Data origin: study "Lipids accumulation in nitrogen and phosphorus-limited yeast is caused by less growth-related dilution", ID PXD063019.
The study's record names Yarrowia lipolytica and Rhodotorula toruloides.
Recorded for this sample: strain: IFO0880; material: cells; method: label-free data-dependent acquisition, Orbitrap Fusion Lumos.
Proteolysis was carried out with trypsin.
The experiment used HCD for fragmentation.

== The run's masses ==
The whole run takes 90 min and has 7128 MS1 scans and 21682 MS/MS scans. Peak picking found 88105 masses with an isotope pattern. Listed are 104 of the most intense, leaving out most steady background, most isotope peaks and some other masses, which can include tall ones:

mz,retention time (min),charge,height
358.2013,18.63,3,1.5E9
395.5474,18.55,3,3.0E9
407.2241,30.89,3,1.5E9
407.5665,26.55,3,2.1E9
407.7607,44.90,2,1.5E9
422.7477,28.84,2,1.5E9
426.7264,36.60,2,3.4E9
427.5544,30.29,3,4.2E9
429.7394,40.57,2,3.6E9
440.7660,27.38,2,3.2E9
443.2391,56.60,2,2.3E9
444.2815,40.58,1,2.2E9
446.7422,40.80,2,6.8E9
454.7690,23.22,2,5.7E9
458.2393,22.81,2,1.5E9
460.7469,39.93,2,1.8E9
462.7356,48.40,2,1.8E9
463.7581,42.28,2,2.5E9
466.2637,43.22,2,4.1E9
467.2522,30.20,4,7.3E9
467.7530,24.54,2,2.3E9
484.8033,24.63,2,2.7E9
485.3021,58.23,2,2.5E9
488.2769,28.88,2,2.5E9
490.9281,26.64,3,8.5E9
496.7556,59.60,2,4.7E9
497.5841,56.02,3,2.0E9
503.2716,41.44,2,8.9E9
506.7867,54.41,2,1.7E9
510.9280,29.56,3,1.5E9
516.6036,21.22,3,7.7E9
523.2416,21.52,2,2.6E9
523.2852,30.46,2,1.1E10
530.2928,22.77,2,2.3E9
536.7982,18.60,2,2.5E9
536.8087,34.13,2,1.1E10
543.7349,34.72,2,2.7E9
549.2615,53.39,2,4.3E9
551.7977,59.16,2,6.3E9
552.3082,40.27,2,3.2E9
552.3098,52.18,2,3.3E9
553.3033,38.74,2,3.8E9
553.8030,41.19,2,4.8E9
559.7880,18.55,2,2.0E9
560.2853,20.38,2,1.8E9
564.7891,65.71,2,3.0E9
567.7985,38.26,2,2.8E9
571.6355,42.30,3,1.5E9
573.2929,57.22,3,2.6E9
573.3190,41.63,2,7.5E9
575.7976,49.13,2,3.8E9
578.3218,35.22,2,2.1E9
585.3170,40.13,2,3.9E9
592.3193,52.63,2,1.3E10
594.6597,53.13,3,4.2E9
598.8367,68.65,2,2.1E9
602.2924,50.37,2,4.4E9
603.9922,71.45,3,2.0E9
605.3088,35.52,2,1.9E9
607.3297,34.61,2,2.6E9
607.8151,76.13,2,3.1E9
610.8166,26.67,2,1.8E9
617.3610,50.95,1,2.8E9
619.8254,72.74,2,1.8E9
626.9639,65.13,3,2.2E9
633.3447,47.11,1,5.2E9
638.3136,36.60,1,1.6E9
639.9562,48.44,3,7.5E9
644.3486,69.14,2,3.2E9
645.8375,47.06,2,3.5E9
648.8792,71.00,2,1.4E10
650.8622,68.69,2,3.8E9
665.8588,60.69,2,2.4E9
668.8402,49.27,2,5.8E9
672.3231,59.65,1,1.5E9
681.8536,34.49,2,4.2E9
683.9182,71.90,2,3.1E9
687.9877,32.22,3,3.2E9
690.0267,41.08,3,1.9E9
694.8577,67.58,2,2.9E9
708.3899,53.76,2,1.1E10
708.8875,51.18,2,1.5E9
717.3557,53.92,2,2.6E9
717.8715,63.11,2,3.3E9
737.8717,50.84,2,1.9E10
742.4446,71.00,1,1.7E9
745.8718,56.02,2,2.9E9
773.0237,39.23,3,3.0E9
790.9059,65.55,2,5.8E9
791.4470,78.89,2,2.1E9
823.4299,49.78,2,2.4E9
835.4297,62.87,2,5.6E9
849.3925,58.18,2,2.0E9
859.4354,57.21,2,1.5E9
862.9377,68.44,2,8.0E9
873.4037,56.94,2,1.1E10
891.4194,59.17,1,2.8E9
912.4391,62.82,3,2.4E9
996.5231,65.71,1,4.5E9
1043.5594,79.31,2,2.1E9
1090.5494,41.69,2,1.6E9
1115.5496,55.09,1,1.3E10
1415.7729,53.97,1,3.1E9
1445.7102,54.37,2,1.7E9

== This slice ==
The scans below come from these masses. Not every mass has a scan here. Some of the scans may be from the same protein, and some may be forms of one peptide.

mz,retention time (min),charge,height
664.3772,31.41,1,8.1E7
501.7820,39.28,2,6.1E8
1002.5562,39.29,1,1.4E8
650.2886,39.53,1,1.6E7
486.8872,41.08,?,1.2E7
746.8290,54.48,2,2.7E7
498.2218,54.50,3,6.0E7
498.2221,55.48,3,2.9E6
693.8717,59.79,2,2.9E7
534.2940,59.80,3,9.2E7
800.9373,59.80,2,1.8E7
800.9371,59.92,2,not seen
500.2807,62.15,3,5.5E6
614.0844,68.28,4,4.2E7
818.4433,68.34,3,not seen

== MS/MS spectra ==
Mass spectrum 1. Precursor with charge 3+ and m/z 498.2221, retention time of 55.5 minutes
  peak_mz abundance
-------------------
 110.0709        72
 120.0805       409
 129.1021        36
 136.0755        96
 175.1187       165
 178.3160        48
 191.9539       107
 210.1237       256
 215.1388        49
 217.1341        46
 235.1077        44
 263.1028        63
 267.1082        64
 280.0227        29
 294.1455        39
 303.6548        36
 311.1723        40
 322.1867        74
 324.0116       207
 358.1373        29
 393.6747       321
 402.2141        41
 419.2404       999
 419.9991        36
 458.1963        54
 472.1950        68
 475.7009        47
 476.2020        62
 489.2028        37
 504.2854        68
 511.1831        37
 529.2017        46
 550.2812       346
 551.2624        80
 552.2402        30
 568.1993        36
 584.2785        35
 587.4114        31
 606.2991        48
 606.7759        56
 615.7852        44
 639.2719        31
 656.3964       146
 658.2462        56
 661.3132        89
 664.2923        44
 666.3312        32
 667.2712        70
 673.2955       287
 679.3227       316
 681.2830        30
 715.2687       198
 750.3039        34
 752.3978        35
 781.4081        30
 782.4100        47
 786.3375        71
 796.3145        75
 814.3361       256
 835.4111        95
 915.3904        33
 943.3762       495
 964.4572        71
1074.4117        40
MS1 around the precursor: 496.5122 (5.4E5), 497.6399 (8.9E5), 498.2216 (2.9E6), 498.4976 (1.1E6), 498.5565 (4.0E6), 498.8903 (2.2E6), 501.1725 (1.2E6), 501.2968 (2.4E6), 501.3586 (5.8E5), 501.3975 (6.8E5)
Putative peptide: FDEHEGVEMPFR, 99%
Source protein: DUF431-domain-containing protein (AAT19DRAFT_10178, A0A2S9ZZY7)
Fragment assignments:
ion	m/z
y1	175.1187
y2	322.1867
y3	419.2404
y3++	210.1237
y4	550.2812
y5	679.3227
y7	835.4111
y8	964.4572
y9++	551.2624
y10++	615.7852
y11++	673.2955
b2	263.1028
b4	529.2017
b5	658.2462
b6	715.2687
b6++	358.1373
b7	814.3361
b8	943.3762
b8++	472.1950
b9	1074.4117
y3-NH3	402.2141
y5-H2O	661.3132
y10-H2O++	606.7759
y11-H2O++	664.2923
a2	235.1077
a7	786.3375
int. EH	267.1082
imm. H	110.0709
imm. F	120.0805

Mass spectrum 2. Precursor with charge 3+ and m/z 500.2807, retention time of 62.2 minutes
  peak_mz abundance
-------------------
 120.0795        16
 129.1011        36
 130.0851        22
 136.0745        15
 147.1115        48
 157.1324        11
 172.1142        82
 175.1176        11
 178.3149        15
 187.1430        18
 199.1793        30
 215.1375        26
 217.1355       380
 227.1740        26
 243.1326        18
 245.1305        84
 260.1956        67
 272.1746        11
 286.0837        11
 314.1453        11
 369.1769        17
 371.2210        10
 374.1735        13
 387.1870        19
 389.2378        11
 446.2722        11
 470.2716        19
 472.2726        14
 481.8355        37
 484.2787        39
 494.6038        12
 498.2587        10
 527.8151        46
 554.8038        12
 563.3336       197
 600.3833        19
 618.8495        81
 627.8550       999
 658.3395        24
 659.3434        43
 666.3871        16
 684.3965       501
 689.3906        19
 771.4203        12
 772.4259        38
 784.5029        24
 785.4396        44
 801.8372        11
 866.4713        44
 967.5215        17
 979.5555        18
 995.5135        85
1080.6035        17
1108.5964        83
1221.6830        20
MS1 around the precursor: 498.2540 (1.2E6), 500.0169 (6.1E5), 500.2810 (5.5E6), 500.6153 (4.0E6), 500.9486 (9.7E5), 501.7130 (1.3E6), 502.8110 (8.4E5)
Putative peptide: MLEALRPGLEELK, 99%
Source protein: Uncharacterized protein (AAT19DRAFT_8469, A0A2T0AHA1)
Fragment assignments:
ion	m/z
y1	147.1115
y2	260.1956
y3	389.2378
y7	785.4396
y9++	527.8151
y10++	563.3336
y11++	627.8550
y12++	684.3965
b2	245.1305
b3	374.1735
y1-H2O	129.1011
y1-NH3	130.0851
y11-H2O++	618.8495
a2	217.1355
precursor-NH3+++	494.6038
int. LE-CO	215.1375
int. LE	243.1326
int. EALR	470.2716

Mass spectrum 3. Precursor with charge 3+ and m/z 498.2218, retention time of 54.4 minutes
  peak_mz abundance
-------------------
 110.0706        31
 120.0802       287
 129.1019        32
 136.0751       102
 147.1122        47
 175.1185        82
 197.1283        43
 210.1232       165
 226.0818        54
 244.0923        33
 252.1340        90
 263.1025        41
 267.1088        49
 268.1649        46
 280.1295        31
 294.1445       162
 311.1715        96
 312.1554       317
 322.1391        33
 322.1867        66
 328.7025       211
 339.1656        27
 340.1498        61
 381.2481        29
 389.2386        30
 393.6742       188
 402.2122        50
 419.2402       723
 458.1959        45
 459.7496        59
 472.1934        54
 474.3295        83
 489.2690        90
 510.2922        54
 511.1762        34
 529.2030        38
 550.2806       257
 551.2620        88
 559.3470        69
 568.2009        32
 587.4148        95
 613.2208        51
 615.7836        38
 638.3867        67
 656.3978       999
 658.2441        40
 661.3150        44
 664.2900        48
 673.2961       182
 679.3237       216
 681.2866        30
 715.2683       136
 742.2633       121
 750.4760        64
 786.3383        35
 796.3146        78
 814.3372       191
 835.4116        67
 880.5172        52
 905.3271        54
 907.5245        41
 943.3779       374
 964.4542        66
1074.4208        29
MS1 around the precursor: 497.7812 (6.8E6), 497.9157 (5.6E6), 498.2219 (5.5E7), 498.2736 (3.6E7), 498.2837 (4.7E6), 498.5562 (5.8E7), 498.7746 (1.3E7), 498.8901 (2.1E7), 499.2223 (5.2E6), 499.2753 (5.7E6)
The same precursor as scan 1. Shared peaks include scan 1's y3++, y4, y5, y7, y8, y9++, y10++ and y11++.
Putative peptide: FDEHEGVEMPFR, 99%
Source protein: DUF431-domain-containing protein (AAT19DRAFT_10178, A0A2S9ZZY7)
Fragment assignments:
ion	m/z
y1	175.1185
y2	322.1867
y3	419.2402
y3++	210.1232
y4	550.2806
y5	679.3237
y7	835.4116
y8	964.4542
y9++	551.2620
y10++	615.7836
y11++	673.2961
b2	263.1025
b4	529.2030
b5	658.2441
b6	715.2683
b7	814.3372
b8	943.3779
b8++	472.1934
b9	1074.4208
y3-NH3	402.2122
y5-H2O	661.3150
y11-H2O++	664.2900
a7	786.3383
int. EH	267.1088
int. DEHE	511.1762
imm. H	110.0706
imm. F	120.0802

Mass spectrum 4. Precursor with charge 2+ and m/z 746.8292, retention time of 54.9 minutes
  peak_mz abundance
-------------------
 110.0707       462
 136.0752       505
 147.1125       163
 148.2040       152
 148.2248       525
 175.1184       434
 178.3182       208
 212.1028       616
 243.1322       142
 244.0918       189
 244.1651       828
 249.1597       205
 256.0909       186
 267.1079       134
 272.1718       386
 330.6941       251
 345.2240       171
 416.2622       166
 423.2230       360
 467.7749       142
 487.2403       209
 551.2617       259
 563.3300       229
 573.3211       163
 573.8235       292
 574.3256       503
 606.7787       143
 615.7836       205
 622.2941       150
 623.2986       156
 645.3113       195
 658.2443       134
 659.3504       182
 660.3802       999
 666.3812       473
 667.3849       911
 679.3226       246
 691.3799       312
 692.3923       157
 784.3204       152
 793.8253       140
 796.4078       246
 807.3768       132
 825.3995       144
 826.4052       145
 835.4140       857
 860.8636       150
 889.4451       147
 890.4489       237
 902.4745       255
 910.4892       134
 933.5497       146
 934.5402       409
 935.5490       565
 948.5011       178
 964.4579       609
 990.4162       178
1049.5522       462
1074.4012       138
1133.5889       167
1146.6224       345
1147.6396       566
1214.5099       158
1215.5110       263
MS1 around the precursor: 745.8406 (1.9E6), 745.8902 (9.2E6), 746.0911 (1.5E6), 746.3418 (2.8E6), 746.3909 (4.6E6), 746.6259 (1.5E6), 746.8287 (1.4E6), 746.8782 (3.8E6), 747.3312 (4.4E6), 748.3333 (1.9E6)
Same neutral mass as scan 3, in a different charge state and at about the same time. Recurring here: scan 3's b5, y1, y5, y7, y8, y9++ and y10++.
Putative peptide: FDEHEGVEMPFR, 99%
Source protein: DUF431-domain-containing protein (AAT19DRAFT_10178, A0A2S9ZZY7)
Fragment assignments:
ion	m/z
y1	175.1184
y5	679.3226
y7	835.4140
y8	964.4579
y9++	551.2617
y10++	615.7836
b5	658.2443
y10-H2O++	606.7787
imm. H	110.0707

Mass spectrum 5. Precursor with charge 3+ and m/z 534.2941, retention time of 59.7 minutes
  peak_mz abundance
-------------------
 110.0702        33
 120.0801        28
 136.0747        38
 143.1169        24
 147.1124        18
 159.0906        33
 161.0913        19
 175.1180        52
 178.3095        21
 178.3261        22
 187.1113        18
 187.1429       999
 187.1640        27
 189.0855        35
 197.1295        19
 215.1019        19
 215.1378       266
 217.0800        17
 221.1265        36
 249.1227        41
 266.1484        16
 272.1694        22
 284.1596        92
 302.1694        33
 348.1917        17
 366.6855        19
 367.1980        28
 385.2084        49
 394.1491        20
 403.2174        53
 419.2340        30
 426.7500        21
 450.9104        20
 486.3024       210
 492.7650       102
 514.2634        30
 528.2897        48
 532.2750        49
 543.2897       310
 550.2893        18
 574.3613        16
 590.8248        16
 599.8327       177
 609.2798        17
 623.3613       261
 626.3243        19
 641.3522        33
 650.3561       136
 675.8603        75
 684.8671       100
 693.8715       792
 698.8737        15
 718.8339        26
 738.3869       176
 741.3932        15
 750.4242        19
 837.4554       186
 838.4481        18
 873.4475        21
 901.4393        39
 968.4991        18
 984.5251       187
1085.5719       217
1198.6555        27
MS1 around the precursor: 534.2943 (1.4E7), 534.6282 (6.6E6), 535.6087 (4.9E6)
Putative peptide: TLSTITFVDHPTIR, 99%
Source protein: DUF431-domain-containing protein (AAT19DRAFT_10178, A0A2S9ZZY7)
Fragment assignments:
ion	m/z
y1	175.1180
y4	486.3024
y5	623.3613
y6	738.3869
y7	837.4554
y7++	419.2340
y8	984.5251
y8++	492.7650
y9	1085.5719
y9++	543.2897
y10	1198.6555
y10++	599.8327
y11++	650.3561
y12++	693.8715
b2	215.1378
b3	302.1694
b4	403.2174
y10-H2O++	590.8248
y11-H2O++	641.3522
y12-H2O++	684.8671
b2-H2O	197.1295
b3-H2O	284.1596
b4-H2O	385.2084
a2	187.1429
precursor-H2O+++	528.2897
int. ST-CO	161.0913
int. ST	189.0855
int. VD	215.1019
int. TF-CO	221.1265
int. TF	249.1227
int. TFV	348.1917
imm. H	110.0702
imm. F	120.0801

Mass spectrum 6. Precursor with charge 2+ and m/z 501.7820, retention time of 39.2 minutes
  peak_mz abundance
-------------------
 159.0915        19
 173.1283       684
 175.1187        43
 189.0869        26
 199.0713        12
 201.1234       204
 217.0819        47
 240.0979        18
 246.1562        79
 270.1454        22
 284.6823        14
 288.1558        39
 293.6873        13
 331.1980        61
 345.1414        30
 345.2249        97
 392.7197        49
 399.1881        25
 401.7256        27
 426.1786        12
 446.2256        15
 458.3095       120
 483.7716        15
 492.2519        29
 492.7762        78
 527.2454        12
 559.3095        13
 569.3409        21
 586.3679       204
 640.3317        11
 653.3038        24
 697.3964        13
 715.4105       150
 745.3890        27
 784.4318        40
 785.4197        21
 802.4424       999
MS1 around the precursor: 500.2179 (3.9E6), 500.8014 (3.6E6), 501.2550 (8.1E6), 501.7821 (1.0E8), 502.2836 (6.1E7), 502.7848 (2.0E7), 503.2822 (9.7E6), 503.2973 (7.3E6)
Putative peptide: SLSEQLVAR, 99%
Source protein: DUF431-domain-containing protein (AAT19DRAFT_10178, A0A2S9ZZY7)
Fragment assignments:
ion	m/z
y1	175.1187
y2	246.1562
y3	345.2249
y4	458.3095
y5	586.3679
y5++	293.6873
y6	715.4105
y7	802.4424
y7++	401.7256
b2	201.1234
b3	288.1558
y5-NH3	569.3409
y6-H2O	697.3964
y7-H2O	784.4318
y7-NH3	785.4197
y7-H2O++	392.7197
b3-H2O	270.1454
b4-H2O	399.1881
b5-H2O	527.2454
b6-H2O	640.3317
a2	173.1283
precursor-H2O++	492.7762
int. SE-CO	189.0869
int. SE-H2O	199.0713
int. SE	217.0819
int. SEQ	345.1414

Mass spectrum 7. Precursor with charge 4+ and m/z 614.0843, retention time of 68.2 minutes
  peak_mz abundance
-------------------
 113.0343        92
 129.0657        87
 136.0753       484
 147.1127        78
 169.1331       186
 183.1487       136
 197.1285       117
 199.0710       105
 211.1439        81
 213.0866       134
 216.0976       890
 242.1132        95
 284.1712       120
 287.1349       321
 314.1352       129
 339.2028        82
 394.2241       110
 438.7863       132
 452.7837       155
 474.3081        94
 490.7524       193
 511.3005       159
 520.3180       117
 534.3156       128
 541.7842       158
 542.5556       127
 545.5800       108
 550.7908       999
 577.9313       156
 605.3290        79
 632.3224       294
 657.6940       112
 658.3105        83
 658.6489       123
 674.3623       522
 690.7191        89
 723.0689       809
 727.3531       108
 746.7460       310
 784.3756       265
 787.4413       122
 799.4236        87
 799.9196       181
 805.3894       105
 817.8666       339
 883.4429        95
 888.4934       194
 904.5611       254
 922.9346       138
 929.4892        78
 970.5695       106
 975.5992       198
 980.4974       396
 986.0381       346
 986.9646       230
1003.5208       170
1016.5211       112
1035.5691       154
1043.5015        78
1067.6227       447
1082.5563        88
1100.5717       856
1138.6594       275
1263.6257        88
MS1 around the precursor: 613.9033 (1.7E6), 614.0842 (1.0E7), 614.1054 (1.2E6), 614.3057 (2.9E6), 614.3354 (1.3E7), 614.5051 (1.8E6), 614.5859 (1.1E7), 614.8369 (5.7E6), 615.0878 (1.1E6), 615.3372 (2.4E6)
Putative peptide: TNAPVLIRDPLYPDTLYVQHK, 99%
Source protein: Uncharacterized protein (AAT19DRAFT_8469, A0A2T0AHA1)
Fragment assignments:
ion	m/z
y1	147.1127
y2	284.1712
y4	511.3005
y5	674.3623
y6	787.4413
y6++	394.2241
y7	888.4934
y8	1003.5208
y9	1100.5717
y9++	550.7908
y10	1263.6257
y10++	632.3224
y15++	929.4892
y16++	986.0381
y16+++	657.6940
y17++	1035.5691
y17+++	690.7191
y18+++	723.0689
y18++++	542.5556
y19+++	746.7460
b2	216.0976
b3	287.1349
y9-H2O	1082.5563
y9-H2O++	541.7842
b2-NH3	199.0710
int. PV-CO	169.1331
int. PL-CO	183.1487
int. PV	197.1285
int. PL	211.1439
int. DP	213.0866
int. PDT	314.1352
imm. Y	136.0753

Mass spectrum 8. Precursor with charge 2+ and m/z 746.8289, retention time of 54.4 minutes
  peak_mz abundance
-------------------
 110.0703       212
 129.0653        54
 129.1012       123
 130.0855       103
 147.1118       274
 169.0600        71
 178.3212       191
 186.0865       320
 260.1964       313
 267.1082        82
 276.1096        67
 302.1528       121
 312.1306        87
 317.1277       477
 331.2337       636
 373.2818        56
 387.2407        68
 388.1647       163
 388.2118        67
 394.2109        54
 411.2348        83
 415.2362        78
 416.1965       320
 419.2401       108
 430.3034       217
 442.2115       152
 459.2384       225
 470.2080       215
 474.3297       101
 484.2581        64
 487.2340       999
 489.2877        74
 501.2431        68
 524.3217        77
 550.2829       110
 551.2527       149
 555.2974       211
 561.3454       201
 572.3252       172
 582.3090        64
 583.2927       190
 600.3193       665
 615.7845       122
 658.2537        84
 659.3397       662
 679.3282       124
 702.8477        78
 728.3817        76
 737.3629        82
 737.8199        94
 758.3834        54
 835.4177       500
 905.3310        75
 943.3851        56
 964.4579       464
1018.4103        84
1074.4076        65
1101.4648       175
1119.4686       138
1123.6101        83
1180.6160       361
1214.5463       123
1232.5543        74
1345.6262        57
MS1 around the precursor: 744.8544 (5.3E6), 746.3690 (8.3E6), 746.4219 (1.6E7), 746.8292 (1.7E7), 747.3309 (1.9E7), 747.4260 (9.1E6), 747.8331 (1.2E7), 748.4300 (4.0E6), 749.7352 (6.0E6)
Same neutral mass as scan 3, at another charge and at about the same time. Shared peaks include scan 3's b9, y3, y4, y5, y7, y8, y9++ and y10++.
Putative peptide: FDEHEGVEMPFR, 99%
Source protein: DUF431-domain-containing protein (AAT19DRAFT_10178, A0A2S9ZZY7)
Fragment assignments:
ion	m/z
y3	419.2401
y4	550.2829
y5	679.3282
y7	835.4177
y8	964.4579
y9++	551.2527
y10++	615.7845
b5	658.2537
b8	943.3851
b9	1074.4076
precursor-H2O++	737.8199
imm. H	110.0703
Further peaks fit a co-eluting peptide: SSHGDEEYLTLIK, 2+, precursor 746.37. Ions: y1 147.1118, y2 260.1964, b3 312.1306, y3 373.2818, y4 474.3297, b8 905.3310, b9 1018.4103, b10 1119.4686, y10 1180.6160, b11 1232.5543, b12 1345.6262

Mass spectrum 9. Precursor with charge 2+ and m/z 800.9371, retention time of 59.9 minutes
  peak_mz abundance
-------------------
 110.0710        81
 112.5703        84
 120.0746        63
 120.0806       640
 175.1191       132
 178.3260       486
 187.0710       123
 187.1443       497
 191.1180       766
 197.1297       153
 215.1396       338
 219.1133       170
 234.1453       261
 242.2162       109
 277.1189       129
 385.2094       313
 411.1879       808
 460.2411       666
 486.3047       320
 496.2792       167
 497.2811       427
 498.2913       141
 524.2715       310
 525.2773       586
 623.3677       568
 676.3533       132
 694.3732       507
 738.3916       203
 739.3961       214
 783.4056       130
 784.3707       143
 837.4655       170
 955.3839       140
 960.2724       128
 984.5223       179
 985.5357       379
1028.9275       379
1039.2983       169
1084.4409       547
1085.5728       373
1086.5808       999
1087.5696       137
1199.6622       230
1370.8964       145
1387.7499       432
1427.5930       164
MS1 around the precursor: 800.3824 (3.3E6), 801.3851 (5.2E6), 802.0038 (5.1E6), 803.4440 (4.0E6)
Same neutral mass as scan 5, in a different charge state and at about the same time. Shared peaks include scan 5's b2, y1, y4, y5, y6, y7, y8 and y9.
Putative peptide: TLSTITFVDHPTIR, 99%
Source protein: DUF431-domain-containing protein (AAT19DRAFT_10178, A0A2S9ZZY7)
Fragment assignments:
ion	m/z
y1	175.1191
y4	486.3047
y5	623.3677
y6	738.3916
y7	837.4655
y8	984.5223
y9	1085.5728
b2	215.1396
b2-H2O	197.1297
b4-H2O	385.2094
b5-H2O	498.2913
a2	187.1443
imm. H	110.0710
imm. F	120.0806

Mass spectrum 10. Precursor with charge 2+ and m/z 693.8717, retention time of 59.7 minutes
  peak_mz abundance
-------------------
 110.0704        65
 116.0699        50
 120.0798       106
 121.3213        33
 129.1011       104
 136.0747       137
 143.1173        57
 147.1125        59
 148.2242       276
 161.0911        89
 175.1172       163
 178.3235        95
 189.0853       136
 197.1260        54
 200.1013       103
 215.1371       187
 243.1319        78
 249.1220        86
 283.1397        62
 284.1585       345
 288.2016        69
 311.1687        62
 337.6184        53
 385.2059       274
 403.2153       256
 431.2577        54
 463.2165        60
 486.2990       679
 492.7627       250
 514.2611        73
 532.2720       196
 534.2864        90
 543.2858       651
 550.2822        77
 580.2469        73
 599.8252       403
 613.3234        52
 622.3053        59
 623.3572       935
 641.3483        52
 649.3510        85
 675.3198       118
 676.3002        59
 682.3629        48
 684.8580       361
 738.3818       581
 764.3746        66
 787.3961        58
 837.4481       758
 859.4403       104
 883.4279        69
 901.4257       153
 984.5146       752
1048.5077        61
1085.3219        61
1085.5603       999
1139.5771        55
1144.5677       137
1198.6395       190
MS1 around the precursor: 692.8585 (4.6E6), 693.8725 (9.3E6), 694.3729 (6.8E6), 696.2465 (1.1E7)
Against scan 9, this peptide measures about 214.13 Da lighter. Recurring here: scan 9's y1, y4, y5, y6, y7, y8 and y9.
Putative peptide: STITFVDHPTIR, 99%
Source protein: DUF431-domain-containing protein (AAT19DRAFT_10178, A0A2S9ZZY7)
Fragment assignments:
ion	m/z
y1	175.1172
y2	288.2016
y4	486.2990
y5	623.3572
y6	738.3818
y7	837.4481
y8	984.5146
y8++	492.7627
y9	1085.5603
y9++	543.2858
y10	1198.6395
y10++	599.8252
b2	189.0853
b4	403.2153
b5	550.2822
b6	649.3510
b7	764.3746
b8	901.4257
y11-H2O++	641.3483
b3-H2O	284.1585
b4-H2O	385.2059
b5-H2O	532.2720
b8-H2O	883.4279
a2	161.0911
precursor-H2O++	684.8580
int. TI-H2O	197.1260
int. TI	215.1371
int. TF	249.1220
int. TFVD	463.2165
imm. H	110.0704
imm. F	120.0798

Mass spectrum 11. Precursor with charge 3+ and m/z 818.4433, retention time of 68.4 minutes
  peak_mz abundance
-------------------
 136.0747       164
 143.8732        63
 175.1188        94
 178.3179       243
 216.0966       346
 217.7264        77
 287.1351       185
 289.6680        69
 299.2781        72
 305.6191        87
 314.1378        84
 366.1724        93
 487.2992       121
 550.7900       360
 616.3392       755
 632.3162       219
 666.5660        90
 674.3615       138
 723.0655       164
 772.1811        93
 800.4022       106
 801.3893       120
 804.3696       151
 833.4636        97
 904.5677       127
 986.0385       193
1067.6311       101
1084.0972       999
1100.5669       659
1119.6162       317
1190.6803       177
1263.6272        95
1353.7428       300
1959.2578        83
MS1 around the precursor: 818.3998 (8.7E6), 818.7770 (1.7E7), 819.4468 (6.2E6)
Same neutral mass as scan 7, in a different charge state and at about the same time. The peaks in common include scan 7's b3, y5, y9, y9++, y10, y10++, y16++ and y18+++.
Putative peptide: TNAPVLIRDPLYPDTLYVQHK, 90%
Source protein: Uncharacterized protein (AAT19DRAFT_8469, A0A2T0AHA1)
Fragment assignments:
ion	m/z
y5	674.3615
y9	1100.5669
y9++	550.7900
y10	1263.6272
y10++	632.3162
y16++	986.0385
y18++	1084.0972
y18+++	723.0655
y19++	1119.6162
b2	216.0966
b3	287.1351
b11	1190.6803
b12	1353.7428
b4-H2O	366.1724
imm. Y	136.0747

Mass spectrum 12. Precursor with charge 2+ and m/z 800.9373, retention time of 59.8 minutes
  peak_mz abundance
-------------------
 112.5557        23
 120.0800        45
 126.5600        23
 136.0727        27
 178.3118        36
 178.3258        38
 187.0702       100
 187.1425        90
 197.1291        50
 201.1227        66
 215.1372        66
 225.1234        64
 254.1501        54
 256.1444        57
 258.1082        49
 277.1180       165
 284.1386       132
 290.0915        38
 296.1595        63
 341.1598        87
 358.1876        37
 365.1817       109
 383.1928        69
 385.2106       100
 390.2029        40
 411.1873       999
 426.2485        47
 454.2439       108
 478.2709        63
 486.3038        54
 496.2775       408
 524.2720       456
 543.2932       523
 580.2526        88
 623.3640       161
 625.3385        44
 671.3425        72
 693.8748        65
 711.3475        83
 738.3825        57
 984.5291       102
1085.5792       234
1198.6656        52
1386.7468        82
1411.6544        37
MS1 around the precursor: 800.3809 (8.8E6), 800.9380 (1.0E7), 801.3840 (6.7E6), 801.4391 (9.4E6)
The same precursor as scan 9 and at about the same time. The peaks in common include scan 9's b2, y4, y5, y6, y8 and y9.
Putative peptide: TLSTITFVDHPTIR, 99%
Source protein: DUF431-domain-containing protein (AAT19DRAFT_10178, A0A2S9ZZY7)
Fragment assignments:
ion	m/z
y4	486.3038
y5	623.3640
y6	738.3825
y8	984.5291
y9	1085.5792
y9++	543.2932
y10	1198.6656
y12	1386.7468
y12++	693.8748
b2	215.1372
b2-H2O	197.1291
b4-H2O	385.2106
a2	187.1425
imm. F	120.0800

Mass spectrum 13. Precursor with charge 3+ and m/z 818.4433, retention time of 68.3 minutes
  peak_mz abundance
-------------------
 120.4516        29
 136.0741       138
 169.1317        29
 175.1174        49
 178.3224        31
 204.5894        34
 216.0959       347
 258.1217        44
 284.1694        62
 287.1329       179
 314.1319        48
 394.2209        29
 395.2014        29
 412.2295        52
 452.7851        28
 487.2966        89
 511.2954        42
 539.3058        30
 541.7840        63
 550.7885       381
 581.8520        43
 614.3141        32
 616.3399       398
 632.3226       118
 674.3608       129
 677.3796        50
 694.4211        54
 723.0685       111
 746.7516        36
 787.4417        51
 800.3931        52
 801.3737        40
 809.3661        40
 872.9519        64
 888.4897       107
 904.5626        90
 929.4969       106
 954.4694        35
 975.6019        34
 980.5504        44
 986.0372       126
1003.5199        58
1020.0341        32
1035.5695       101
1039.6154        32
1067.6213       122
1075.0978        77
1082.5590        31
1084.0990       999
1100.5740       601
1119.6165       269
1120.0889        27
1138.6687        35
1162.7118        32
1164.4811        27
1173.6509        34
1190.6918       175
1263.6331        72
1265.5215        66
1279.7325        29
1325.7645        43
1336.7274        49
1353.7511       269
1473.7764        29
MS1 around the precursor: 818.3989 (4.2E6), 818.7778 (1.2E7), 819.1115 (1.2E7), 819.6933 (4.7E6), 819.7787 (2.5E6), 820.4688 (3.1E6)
The same precursor as scan 11 and at about the same time. Recurring here: scan 11's y9, y9++, y10, y10++, y16++, y18++, y18+++ and y19++.
Putative peptide: TNAPVLIRDPLYPDTLYVQHK, 99%
Source protein: Uncharacterized protein (AAT19DRAFT_8469, A0A2T0AHA1)
Fragment assignments:
ion	m/z
y2	284.1694
y3	412.2295
y4	511.2954
y5	674.3608
y6	787.4417
y6++	394.2209
y7	888.4897
y8	1003.5199
y9	1100.5740
y9++	550.7885
y10	1263.6331
y10++	632.3226
y12	1473.7764
y14++	872.9519
y15++	929.4969
y16++	986.0372
y17++	1035.5695
y18++	1084.0990
y18+++	723.0685
y19++	1119.6165
b2	216.0959
b3	287.1329
b9	980.5504
b10++	539.3058
b11	1190.6918
b12	1353.7511
b12++	677.3796
y3-NH3	395.2014
y9-H2O	1082.5590
y9-H2O++	541.7840
y18-H2O++	1075.0978
b11-NH3	1173.6509
b12-NH3	1336.7274
int. PDT	314.1319
int. PVLIRD	694.4211
imm. Y	136.0741

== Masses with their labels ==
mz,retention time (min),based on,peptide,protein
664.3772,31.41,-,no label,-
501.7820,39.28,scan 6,SLSEQLVAR,DUF431-domain-containing protein (A0A2S9ZZY7)
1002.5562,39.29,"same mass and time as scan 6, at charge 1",SLSEQLVAR,DUF431-domain-containing protein (A0A2S9ZZY7)
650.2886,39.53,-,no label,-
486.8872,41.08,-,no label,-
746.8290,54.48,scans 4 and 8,FDEHEGVEMPFR,DUF431-domain-containing protein (A0A2S9ZZY7)
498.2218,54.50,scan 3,FDEHEGVEMPFR,DUF431-domain-containing protein (A0A2S9ZZY7)
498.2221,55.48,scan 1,FDEHEGVEMPFR,DUF431-domain-containing protein (A0A2S9ZZY7)
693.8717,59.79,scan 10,STITFVDHPTIR,DUF431-domain-containing protein (A0A2S9ZZY7)
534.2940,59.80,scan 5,TLSTITFVDHPTIR,DUF431-domain-containing protein (A0A2S9ZZY7)
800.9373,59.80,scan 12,TLSTITFVDHPTIR,DUF431-domain-containing protein (A0A2S9ZZY7)
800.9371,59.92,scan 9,TLSTITFVDHPTIR,DUF431-domain-containing protein (A0A2S9ZZY7)
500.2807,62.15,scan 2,MLEALRPGLEELK,Uncharacterized protein (A0A2T0AHA1)
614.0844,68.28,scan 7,TNAPVLIRDPLYPDTLYVQHK,Uncharacterized protein (A0A2T0AHA1)
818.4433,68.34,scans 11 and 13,TNAPVLIRDPLYPDTLYVQHK,Uncharacterized protein (A0A2T0AHA1)

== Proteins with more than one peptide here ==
- Scans 1, 3, 4, 5, 6, 8, 9, 10 and 12: 4 peptides of DUF431-domain-containing protein (AAT19DRAFT_10178, A0A2S9ZZY7). These scans cover residues 43-51 and 153-178 of its 227 residues.
- Scans 2, 7, 11 and 13: 2 peptides of Uncharacterized protein (AAT19DRAFT_8469, A0A2T0AHA1). These scans cover residues 555-575 and 876-888 of its 946 residues.